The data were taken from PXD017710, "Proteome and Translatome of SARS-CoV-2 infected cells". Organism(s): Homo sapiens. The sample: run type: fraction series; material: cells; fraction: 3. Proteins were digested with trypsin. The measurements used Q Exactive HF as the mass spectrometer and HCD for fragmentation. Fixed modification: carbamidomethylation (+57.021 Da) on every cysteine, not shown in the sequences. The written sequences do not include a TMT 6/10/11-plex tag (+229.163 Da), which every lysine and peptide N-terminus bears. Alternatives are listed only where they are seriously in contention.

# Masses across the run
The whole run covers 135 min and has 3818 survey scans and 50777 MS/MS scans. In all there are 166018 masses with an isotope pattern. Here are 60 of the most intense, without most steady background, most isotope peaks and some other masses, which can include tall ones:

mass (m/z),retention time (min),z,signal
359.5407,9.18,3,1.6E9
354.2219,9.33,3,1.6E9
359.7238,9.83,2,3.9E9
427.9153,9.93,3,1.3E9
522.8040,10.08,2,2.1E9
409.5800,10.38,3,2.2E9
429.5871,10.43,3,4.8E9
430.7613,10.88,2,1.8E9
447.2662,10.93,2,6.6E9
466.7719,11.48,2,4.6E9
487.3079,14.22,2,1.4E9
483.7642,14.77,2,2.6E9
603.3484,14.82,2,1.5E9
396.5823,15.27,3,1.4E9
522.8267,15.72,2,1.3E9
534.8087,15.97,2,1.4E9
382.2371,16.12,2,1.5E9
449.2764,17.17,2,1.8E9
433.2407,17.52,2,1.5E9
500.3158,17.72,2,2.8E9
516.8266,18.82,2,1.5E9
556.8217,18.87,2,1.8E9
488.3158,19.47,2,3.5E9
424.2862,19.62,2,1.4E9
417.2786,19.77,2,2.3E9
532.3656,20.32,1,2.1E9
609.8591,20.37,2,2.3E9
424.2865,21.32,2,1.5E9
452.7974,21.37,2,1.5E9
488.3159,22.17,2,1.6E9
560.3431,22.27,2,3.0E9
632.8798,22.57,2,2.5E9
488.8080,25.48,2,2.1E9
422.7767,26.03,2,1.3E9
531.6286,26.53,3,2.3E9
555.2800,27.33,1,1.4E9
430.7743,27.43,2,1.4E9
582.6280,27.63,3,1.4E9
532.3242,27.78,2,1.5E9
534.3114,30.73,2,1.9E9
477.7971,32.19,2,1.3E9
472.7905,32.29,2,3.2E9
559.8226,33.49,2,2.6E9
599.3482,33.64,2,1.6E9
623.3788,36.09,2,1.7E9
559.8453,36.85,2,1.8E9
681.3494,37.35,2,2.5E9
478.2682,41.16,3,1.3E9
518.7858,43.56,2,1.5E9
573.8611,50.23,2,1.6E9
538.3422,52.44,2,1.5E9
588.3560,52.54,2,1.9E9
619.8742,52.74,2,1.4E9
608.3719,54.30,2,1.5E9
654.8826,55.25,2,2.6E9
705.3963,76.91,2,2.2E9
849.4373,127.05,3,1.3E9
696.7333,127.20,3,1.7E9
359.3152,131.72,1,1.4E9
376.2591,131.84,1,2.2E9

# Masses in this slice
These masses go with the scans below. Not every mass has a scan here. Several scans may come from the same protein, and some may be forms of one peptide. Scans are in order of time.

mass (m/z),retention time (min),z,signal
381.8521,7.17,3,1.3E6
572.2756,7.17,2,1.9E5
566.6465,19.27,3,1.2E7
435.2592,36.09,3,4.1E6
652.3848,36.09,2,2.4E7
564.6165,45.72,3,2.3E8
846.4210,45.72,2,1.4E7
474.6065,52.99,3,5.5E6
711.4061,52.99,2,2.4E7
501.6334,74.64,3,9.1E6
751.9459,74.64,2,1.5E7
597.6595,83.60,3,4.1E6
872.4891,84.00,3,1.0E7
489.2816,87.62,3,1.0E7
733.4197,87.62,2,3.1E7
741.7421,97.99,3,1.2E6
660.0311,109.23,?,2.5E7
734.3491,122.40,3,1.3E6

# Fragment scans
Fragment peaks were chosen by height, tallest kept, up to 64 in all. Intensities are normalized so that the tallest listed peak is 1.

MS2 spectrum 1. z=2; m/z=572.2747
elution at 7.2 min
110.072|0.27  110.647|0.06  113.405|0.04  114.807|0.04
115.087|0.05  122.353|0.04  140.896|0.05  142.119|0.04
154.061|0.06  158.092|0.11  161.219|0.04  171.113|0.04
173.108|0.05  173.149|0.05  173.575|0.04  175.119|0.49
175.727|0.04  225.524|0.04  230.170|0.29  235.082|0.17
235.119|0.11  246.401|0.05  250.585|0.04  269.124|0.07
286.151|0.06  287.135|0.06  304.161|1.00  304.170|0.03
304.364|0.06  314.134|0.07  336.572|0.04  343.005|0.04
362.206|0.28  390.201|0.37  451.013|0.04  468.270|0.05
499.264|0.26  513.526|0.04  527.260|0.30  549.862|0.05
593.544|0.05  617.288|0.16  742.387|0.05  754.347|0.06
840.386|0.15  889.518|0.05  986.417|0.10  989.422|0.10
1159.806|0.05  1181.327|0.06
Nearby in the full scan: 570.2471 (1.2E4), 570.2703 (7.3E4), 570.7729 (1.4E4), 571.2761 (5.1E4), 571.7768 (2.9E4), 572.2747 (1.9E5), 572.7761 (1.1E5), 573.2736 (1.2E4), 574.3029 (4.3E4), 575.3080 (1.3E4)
Rank 1: CHPTDER
Estimated confidence: probable, 90%
From: Kynureninase (KYNU, Q16719)
Peak identities: 110.072: immonium H, 158.092: y1-NH3, 175.119: y1, 230.170: tag ion, 235.119: internal HP, 286.151: y2-H2O, 287.135: y2-NH3, 304.161: y2, 314.134: internal PTD, 362.206: a1, 390.201: b1, 499.264: a2, 527.260: b2, 617.288: y5, 754.347: y6, 840.386: b5

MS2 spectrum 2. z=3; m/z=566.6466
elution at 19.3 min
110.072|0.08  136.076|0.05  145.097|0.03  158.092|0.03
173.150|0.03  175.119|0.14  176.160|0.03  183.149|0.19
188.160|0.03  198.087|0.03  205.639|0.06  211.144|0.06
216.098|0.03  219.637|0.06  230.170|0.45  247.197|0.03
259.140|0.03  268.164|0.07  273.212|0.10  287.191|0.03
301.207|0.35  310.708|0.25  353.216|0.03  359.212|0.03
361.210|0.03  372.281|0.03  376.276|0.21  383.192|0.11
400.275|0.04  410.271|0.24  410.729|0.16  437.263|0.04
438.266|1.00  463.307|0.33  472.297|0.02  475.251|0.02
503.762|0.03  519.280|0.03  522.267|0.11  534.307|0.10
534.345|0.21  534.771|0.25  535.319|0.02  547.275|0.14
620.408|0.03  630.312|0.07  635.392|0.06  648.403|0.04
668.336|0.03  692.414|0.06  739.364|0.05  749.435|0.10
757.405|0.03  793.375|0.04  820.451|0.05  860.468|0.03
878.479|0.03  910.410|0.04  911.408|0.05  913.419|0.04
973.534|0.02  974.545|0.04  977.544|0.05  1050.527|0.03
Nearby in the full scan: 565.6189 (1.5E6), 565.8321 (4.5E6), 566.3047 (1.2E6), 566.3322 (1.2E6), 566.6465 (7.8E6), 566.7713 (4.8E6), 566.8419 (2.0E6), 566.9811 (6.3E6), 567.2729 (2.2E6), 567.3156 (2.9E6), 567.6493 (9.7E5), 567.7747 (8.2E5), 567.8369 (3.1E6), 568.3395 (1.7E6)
Rank 1: AHPLGDEGGTASK
Estimated confidence: confident, 99%
From: UPF0488 protein C8orf33 (C8orf33, Q9H7E9)
Peak identities: 110.072: immonium H, 183.149: internal PL-CO, 198.087: internal GGT-H2O, 211.144: internal PL, 216.098: internal GGT, 219.637: b2++, 230.170: tag ion, 268.164: b3++, 273.212: a1, 301.207: b1, 353.216: b5++, 376.276: y1, 383.192: internal PLGD, 410.271: a2, 410.729: b6++, 438.266: b2, 463.307: y2, 475.251: b7++, 503.762: b8++, 534.345: y3, 535.319: b3, 620.408: a4, 635.392: y4, 648.403: b4, 692.414: y5, 749.435: y6, 820.451: b6, 860.468: y7-H2O, 878.479: y7, 1050.527: y9

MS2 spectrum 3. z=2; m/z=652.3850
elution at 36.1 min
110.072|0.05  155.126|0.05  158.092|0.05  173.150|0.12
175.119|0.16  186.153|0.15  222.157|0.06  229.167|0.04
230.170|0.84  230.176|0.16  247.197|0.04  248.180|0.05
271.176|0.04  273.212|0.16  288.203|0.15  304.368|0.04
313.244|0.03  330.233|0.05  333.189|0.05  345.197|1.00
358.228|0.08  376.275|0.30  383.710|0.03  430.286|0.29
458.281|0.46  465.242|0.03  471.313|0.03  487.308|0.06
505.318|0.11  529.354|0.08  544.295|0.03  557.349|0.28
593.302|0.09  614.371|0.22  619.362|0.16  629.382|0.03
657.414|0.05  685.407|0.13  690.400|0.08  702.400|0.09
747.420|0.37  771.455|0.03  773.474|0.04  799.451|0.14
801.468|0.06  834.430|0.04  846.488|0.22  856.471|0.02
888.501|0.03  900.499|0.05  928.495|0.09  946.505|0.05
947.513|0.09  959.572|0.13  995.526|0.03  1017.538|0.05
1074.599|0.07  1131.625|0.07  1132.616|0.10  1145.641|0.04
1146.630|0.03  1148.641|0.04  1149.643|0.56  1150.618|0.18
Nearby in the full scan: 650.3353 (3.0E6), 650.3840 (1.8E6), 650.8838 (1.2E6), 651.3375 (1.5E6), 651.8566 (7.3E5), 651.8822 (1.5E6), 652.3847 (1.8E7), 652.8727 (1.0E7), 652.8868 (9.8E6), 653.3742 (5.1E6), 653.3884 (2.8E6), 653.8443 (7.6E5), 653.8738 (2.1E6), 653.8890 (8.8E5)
Rank 1: DIVGANEK
Estimated confidence: confident, 99%
From: Kynureninase (KYNU, Q16719)
Peak identities: 230.170: tag ion, 345.197: b1, 376.275: y1, 430.286: a2, 458.281: b2, 487.308: y2-H2O, 505.318: y2, 529.354: a3, 557.349: b3, 614.371: b4, 619.362: y3, 657.414: a5, 685.407: b5, 690.400: y4, 747.420: y5, 771.455: a6, 799.451: b6, 846.488: y6, 900.499: a7, 928.495: b7, 959.572: y7

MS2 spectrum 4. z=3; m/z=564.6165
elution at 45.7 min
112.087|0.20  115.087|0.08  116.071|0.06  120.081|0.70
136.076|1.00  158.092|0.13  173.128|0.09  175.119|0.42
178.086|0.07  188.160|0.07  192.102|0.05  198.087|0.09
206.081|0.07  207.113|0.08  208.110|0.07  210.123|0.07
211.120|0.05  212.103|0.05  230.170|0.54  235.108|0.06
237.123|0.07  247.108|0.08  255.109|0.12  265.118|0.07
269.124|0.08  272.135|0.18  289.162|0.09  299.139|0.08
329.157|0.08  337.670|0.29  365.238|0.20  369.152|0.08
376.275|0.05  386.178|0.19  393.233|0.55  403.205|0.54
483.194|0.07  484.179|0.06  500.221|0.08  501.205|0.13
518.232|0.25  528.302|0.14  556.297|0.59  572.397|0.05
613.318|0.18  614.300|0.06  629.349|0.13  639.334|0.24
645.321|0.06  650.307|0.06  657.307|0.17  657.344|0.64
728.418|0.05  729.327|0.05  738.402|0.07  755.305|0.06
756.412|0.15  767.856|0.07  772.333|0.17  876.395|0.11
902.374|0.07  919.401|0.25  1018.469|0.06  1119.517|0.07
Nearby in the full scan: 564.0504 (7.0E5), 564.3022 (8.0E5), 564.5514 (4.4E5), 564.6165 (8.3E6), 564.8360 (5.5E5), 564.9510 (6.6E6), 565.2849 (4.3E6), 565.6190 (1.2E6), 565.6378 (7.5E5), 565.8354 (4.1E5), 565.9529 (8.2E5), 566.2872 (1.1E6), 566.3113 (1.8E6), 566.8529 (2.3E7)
Rank 1: YYTVFDRDNNR
Estimated confidence: confident, 99%
From: Cathepsin D (CTSD, P07339)
Peak identities: 112.087: immonium R-NH3, 120.081: immonium F, 136.076: immonium Y, 158.092: y1-NH3, 175.119: y1, 230.170: tag ion, 237.123: internal YT-CO, 247.108: internal YT-H2O, 265.118: internal YT, 272.135: y2-NH3, 289.162: y2, 329.157: y5-NH3++, 337.670: y5++, 365.238: a1, 386.178: y3-NH3, 393.233: b1, 403.205: y3, 500.221: y4-H2O, 501.205: y4-NH3, 518.232: y4, 528.302: a2, 556.297: b2, 629.349: a3, 639.334: b3-H2O, 645.321: b8++, 650.307: y10++, 657.307: y5-NH3, 657.344: b3, 728.418: a4, 738.402: b4-H2O, 756.412: b4, 772.333: y6-NH3, 919.401: y7-NH3, 1018.469: y8-NH3, 1119.517: y9-NH3

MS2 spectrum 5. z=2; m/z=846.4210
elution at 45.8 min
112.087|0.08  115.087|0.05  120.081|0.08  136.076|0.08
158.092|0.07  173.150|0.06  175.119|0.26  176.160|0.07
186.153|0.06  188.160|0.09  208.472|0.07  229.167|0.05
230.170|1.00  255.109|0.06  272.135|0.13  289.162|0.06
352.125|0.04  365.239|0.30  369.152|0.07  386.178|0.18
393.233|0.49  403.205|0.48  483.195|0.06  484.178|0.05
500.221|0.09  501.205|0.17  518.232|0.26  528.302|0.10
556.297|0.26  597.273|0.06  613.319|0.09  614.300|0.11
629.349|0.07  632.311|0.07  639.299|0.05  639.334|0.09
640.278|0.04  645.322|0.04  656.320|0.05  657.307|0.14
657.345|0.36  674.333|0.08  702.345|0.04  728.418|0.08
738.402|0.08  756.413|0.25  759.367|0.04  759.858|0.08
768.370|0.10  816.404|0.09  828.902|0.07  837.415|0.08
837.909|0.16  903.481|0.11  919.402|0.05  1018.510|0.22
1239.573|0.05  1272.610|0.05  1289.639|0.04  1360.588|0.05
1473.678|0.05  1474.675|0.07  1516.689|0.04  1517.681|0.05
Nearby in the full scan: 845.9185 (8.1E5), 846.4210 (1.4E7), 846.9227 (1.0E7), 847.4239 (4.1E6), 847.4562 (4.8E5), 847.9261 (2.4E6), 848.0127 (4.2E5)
The same neutral mass as scan 4, at another charge and at about the same time. Recurring here: that scan's b2, b3, b4, b8++, y1, y2, y3 and y4.
Rank 1: YYTVFDRDNNR
Estimated confidence: confident, 99%
From: Cathepsin D (CTSD, P07339)
Peak identities: 112.087: immonium R-NH3, 120.081: immonium F, 136.076: immonium Y, 158.092: y1-NH3, 175.119: y1, 230.170: tag ion, 272.135: y2-NH3, 289.162: y2, 365.239: a1, 386.178: y3-NH3, 393.233: b1, 403.205: y3, 500.221: y4-H2O, 501.205: y4-NH3, 518.232: y4, 528.302: a2, 556.297: b2, 629.349: a3, 639.334: b3-H2O, 645.322: b8++, 656.320: y5-H2O, 657.307: y5-NH3, 657.345: b3, 674.333: y5, 702.345: b9++, 728.418: a4, 738.402: b4-H2O, 756.413: b4, 759.367: b10++, 837.415: parent-H2O++, 837.909: parent-NH3++, 903.481: b5, 919.402: y7-NH3, 1018.510: b6, 1272.610: b8-NH3, 1289.639: b8

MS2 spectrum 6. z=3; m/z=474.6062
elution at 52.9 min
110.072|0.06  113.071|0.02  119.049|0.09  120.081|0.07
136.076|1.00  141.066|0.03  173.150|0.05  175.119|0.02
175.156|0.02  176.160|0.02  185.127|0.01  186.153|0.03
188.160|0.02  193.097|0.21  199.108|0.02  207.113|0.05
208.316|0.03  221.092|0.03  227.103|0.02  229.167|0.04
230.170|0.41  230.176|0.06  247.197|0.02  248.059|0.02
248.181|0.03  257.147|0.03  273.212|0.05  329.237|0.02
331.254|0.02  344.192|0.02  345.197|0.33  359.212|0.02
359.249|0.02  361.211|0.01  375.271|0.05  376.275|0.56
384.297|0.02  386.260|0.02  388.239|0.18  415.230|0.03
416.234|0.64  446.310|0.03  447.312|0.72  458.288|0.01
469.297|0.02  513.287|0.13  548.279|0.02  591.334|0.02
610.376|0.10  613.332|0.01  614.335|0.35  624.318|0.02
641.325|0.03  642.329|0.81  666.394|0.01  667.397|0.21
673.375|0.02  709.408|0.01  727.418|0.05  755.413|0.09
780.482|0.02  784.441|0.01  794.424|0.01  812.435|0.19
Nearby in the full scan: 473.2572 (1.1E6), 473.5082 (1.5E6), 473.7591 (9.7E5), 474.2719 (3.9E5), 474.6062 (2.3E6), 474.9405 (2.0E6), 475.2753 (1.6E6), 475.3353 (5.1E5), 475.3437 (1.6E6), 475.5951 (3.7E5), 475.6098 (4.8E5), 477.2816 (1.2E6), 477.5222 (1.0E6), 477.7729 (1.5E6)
Rank 1: DAPELGYAK
Estimated confidence: confident, 99%
From: Nuclear protein localization protein 4 homolog (NPLOC4, Q8TAT6)
Peak identities: 136.076: immonium Y, 193.097: internal GY-CO, 199.108: internal PE-CO, 221.092: internal GY, 227.103: internal PE, 230.170: tag ion, 345.197: b1, 359.249: y1-NH3, 376.275: y1, 388.239: a2, 416.234: b2, 447.312: y2, 513.287: b3, 610.376: y3, 614.335: a4, 624.318: b4-H2O, 642.329: b4, 667.397: y4, 727.418: a5, 755.413: b5, 780.482: y5, 784.441: a6, 794.424: b6-H2O, 812.435: b6

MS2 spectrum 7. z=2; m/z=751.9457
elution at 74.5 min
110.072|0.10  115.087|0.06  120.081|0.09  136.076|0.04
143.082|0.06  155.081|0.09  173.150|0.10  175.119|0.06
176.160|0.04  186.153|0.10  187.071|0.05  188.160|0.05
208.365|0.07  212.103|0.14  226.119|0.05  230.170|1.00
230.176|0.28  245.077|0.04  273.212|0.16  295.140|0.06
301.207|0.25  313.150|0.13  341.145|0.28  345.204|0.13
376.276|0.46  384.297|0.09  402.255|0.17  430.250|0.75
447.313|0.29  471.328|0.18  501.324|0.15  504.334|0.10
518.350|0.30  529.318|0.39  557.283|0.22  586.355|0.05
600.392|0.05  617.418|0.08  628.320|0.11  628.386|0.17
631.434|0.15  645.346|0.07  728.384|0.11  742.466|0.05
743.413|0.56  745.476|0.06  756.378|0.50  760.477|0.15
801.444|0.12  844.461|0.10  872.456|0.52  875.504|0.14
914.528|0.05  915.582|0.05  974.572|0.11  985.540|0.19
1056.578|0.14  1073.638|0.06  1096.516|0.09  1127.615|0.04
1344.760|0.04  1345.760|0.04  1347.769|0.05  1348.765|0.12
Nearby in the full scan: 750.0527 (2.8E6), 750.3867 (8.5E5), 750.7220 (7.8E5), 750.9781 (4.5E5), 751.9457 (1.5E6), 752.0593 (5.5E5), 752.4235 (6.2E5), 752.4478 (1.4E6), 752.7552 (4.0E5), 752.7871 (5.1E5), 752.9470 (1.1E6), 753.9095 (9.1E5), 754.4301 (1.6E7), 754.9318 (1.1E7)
Rank 1: AEVVDEIAAK
Estimated confidence: confident, 99%
From: Nuclear protein localization protein 4 homolog (NPLOC4, Q8TAT6)
Peak identities: 115.087: internal AA-CO, 143.082: internal AA, 230.170: tag ion, 245.077: internal DE, 273.212: a1, 301.207: b1, 376.276: y1, 402.255: a2, 430.250: b2, 447.313: y2, 501.324: a3, 518.350: y3, 529.318: b3, 600.392: a4, 628.386: b4, 631.434: y4, 742.466: y5-H2O, 743.413: b5, 760.477: y5, 844.461: a6, 872.456: b6, 875.504: y6, 974.572: y7, 985.540: b7, 1056.578: b8, 1073.638: y8, 1127.615: b9

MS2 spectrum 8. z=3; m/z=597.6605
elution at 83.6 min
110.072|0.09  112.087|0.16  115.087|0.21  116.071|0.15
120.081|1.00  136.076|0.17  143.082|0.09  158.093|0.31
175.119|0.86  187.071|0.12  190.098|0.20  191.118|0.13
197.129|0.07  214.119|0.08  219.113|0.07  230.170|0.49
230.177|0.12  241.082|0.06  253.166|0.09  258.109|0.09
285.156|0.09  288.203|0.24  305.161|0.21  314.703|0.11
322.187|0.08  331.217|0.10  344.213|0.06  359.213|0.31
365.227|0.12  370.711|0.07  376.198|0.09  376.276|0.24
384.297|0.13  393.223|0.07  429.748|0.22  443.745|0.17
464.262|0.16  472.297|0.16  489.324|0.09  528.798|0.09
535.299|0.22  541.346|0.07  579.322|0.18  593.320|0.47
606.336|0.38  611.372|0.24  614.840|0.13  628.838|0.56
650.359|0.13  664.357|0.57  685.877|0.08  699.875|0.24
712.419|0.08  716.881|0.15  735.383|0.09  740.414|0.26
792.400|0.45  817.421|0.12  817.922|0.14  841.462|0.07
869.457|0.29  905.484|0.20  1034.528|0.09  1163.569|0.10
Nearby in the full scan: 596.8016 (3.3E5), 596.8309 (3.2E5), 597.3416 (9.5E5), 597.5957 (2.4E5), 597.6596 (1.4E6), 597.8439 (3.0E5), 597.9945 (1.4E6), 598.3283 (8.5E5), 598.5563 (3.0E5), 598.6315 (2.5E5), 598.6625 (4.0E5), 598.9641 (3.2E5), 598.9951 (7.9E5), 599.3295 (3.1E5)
Rank 1: ELREELGEAAAAFR
Estimated confidence: confident, 99%
From: U8 snoRNA-decapping enzyme (NUDT16, Q96DE0)
Peak identities: 112.087: immonium R-NH3, 115.087: internal AA-CO, 120.081: immonium F, 143.082: internal AA, 158.093: y1-NH3, 175.119: y1, 187.071: internal GE, 191.118: internal AF-CO, 214.119: internal AAA, 219.113: internal AF, 230.170: tag ion, 258.109: internal GEA, 285.156: internal AAAA, 305.161: y2-NH3, 314.703: b3++, 322.187: y2, 331.217: a1, 359.213: b1, 370.711: b4-NH3++, 376.198: y3-NH3, 393.223: y3, 443.745: b5++, 464.262: y4, 472.297: b2, 528.798: b7++, 535.299: y5, 593.320: b8++, 606.336: y6, 611.372: b3-NH3, 628.838: b9++, 664.357: b10++, 699.875: b11++, 716.881: y13++, 735.383: y7, 740.414: b4-NH3, 792.400: y8, 869.457: b5-NH3, 905.484: y9, 1034.528: y10, 1163.569: y11

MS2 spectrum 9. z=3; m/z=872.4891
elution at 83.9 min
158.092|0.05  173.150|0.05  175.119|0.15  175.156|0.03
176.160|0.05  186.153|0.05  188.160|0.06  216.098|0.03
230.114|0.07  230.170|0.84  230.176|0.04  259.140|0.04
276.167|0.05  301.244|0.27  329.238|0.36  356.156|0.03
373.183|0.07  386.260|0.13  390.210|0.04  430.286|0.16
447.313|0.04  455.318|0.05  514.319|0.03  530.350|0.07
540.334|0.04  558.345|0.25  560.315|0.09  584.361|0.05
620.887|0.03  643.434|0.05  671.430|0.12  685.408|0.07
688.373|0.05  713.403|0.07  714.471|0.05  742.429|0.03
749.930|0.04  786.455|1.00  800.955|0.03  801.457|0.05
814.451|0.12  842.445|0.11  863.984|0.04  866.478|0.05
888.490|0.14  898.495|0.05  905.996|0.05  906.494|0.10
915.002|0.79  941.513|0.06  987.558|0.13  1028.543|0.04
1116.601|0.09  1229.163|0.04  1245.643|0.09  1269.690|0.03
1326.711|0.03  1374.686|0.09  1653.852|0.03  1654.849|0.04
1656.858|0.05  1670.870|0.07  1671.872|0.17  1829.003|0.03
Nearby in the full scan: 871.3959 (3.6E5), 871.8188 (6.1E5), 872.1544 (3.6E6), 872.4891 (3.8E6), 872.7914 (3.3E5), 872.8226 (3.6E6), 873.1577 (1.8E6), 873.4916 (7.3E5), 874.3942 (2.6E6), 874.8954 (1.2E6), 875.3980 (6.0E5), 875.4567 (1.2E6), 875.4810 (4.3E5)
Rank 1: not identified

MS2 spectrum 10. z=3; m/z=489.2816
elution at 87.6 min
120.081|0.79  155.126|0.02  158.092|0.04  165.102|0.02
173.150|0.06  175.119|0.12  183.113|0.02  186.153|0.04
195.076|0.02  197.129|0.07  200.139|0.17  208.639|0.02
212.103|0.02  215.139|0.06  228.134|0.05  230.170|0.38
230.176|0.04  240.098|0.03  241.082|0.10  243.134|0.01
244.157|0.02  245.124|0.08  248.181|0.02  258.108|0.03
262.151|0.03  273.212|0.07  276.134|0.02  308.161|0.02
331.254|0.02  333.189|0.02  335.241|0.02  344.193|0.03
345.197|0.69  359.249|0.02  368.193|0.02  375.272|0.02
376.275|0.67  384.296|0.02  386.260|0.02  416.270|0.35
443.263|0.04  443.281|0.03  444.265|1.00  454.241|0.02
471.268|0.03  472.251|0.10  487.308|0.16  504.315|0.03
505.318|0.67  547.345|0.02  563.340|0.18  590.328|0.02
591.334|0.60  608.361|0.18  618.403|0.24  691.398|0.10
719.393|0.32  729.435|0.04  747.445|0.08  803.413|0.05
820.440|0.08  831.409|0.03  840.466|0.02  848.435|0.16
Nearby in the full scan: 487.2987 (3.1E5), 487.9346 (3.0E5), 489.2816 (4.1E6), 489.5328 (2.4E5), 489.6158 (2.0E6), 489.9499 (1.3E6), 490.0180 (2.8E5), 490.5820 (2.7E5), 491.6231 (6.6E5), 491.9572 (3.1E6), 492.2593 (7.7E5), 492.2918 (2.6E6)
Rank 1: DVFQELEK
Estimated confidence: confident, 99%
From: Kynureninase (KYNU, Q16719)
Peak identities: 120.081: immonium F, 215.139: internal EL-CO, 230.170: tag ion, 240.098: internal QE-H2O, 243.134: internal EL, 244.157: y2-H2O++, 258.108: internal QE, 276.134: internal FQ, 345.197: b1, 359.249: y1-NH3, 376.275: y1, 416.270: a2, 444.265: b2, 487.308: y2-H2O, 505.318: y2, 563.340: a3, 591.334: b3, 618.403: y3, 691.398: a4, 719.393: b4, 729.435: y4-H2O, 747.445: y4, 820.440: a5, 831.409: b5-NH3, 848.435: b5

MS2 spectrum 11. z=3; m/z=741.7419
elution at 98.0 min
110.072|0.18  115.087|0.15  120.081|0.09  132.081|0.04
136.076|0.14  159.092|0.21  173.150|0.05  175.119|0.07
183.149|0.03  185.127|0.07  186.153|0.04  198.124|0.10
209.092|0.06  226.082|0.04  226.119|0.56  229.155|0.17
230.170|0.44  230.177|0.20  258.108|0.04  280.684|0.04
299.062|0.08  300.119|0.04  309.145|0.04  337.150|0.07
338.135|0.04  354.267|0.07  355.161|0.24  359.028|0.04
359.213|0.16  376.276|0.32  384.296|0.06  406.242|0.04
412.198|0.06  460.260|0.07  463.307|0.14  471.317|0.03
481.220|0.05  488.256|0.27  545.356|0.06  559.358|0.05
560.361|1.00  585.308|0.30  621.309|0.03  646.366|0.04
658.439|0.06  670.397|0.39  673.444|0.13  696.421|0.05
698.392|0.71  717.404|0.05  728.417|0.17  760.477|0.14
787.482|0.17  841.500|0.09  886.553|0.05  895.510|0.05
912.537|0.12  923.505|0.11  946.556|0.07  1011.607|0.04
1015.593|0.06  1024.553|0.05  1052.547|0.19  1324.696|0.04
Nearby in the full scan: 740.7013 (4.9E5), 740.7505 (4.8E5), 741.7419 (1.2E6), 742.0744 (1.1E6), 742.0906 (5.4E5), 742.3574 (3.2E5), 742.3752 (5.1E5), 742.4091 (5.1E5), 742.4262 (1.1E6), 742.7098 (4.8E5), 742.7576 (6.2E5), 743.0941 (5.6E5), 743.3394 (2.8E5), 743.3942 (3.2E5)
Rank 1: EEPIPQEPQWSLPSK
Estimated confidence: confident, 99%
From: MAP7 domain-containing protein 1 (MAP7D1, Q3KQU3)
Peak identities: 159.092: immonium W, 198.124: internal PQ-CO, 226.119: internal PQ, 230.170: tag ion, 258.108: internal QE, 280.684: y3++, 337.150: internal PQE-H2O, 355.161: internal PQE, 359.213: b1, 376.276: y1, 412.198: internal PQW, 460.260: a2, 463.307: y2, 488.256: b2, 560.361: y3, 585.308: b3, 670.397: a4, 673.444: y4, 698.392: b4, 760.477: y5, 895.510: a6, 923.505: b6, 946.556: y6, 1024.553: a7, 1052.547: b7

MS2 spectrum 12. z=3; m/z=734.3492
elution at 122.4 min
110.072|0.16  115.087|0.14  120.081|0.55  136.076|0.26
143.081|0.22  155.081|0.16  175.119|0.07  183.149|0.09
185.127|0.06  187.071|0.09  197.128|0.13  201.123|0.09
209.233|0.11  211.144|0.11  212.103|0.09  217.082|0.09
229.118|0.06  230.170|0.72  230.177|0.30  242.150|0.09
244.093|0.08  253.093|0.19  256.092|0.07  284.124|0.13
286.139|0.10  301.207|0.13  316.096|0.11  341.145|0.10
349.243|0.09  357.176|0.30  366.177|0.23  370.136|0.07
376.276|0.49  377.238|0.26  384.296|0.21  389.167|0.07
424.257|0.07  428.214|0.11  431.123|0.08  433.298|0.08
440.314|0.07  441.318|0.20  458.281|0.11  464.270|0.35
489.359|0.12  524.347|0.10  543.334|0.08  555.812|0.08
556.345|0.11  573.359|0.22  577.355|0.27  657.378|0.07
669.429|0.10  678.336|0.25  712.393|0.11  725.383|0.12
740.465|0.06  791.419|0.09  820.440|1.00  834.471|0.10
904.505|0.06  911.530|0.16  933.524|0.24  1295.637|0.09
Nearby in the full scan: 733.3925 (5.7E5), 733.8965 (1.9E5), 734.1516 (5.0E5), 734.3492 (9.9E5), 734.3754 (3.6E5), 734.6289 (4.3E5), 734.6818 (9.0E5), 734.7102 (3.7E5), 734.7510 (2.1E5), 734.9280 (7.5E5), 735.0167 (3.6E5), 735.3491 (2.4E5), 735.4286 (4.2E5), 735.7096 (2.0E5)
Rank 1: AYLQDLVEGM[Oxidation]DFQGPGES
Estimated confidence: likely, 70%
From: Interferon regulatory factor 3 (IRF3, Q14653), if the peptide is right
Peak identities: 120.081: immonium F, 136.076: immonium Y, 212.103: internal GPG, 217.082: y2-H2O, 230.170: tag ion, 284.124: internal PGE, 286.139: internal VEG, 301.207: b1, 341.145: internal GPGE, 357.176: internal LQD, 389.167: y4, 464.270: b2, 577.355: b3, 820.440: b5, 933.524: b6

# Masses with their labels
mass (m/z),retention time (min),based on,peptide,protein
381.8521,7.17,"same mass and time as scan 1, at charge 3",CHPTDER,KYNU
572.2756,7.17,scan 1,CHPTDER,KYNU
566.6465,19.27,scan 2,AHPLGDEGGTASK,C8orf33
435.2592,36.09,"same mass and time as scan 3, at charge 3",DIVGANEK,KYNU
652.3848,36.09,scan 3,DIVGANEK,KYNU
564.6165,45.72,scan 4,YYTVFDRDNNR,CTSD
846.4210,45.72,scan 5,YYTVFDRDNNR,CTSD
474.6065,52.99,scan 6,DAPELGYAK,NPLOC4
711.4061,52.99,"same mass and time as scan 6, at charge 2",DAPELGYAK,NPLOC4
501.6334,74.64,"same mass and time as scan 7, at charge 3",AEVVDEIAAK,NPLOC4
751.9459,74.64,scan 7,AEVVDEIAAK,NPLOC4
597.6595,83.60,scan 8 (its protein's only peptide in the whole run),ELREELGEAAAAFR,NUDT16 (rests on one peptide)
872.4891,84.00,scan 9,unknown,-
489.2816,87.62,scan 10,DVFQELEK,KYNU
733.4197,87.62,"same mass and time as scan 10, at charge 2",DVFQELEK,KYNU
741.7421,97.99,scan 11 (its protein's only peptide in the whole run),EEPIPQEPQWSLPSK,MAP7D1 (rests on one peptide)
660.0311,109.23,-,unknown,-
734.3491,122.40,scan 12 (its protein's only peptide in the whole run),AYLQDLVEGM[Oxidation]DFQGPGES (uncertain),"IRF3, if the peptide is right (rests on one peptide)"

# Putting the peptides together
- Scans 1, 3 and 10: 3 peptides of Kynureninase (KYNU, Q16719). These scans cover residues 22-28, 122-129 and 413-420 of its 465 residues.
- Scans 6 and 7: 2 peptides of Nuclear protein localization protein 4 homolog (NPLOC4, Q8TAT6). These scans cover residues 293-302 and 405-413 of its 608 residues.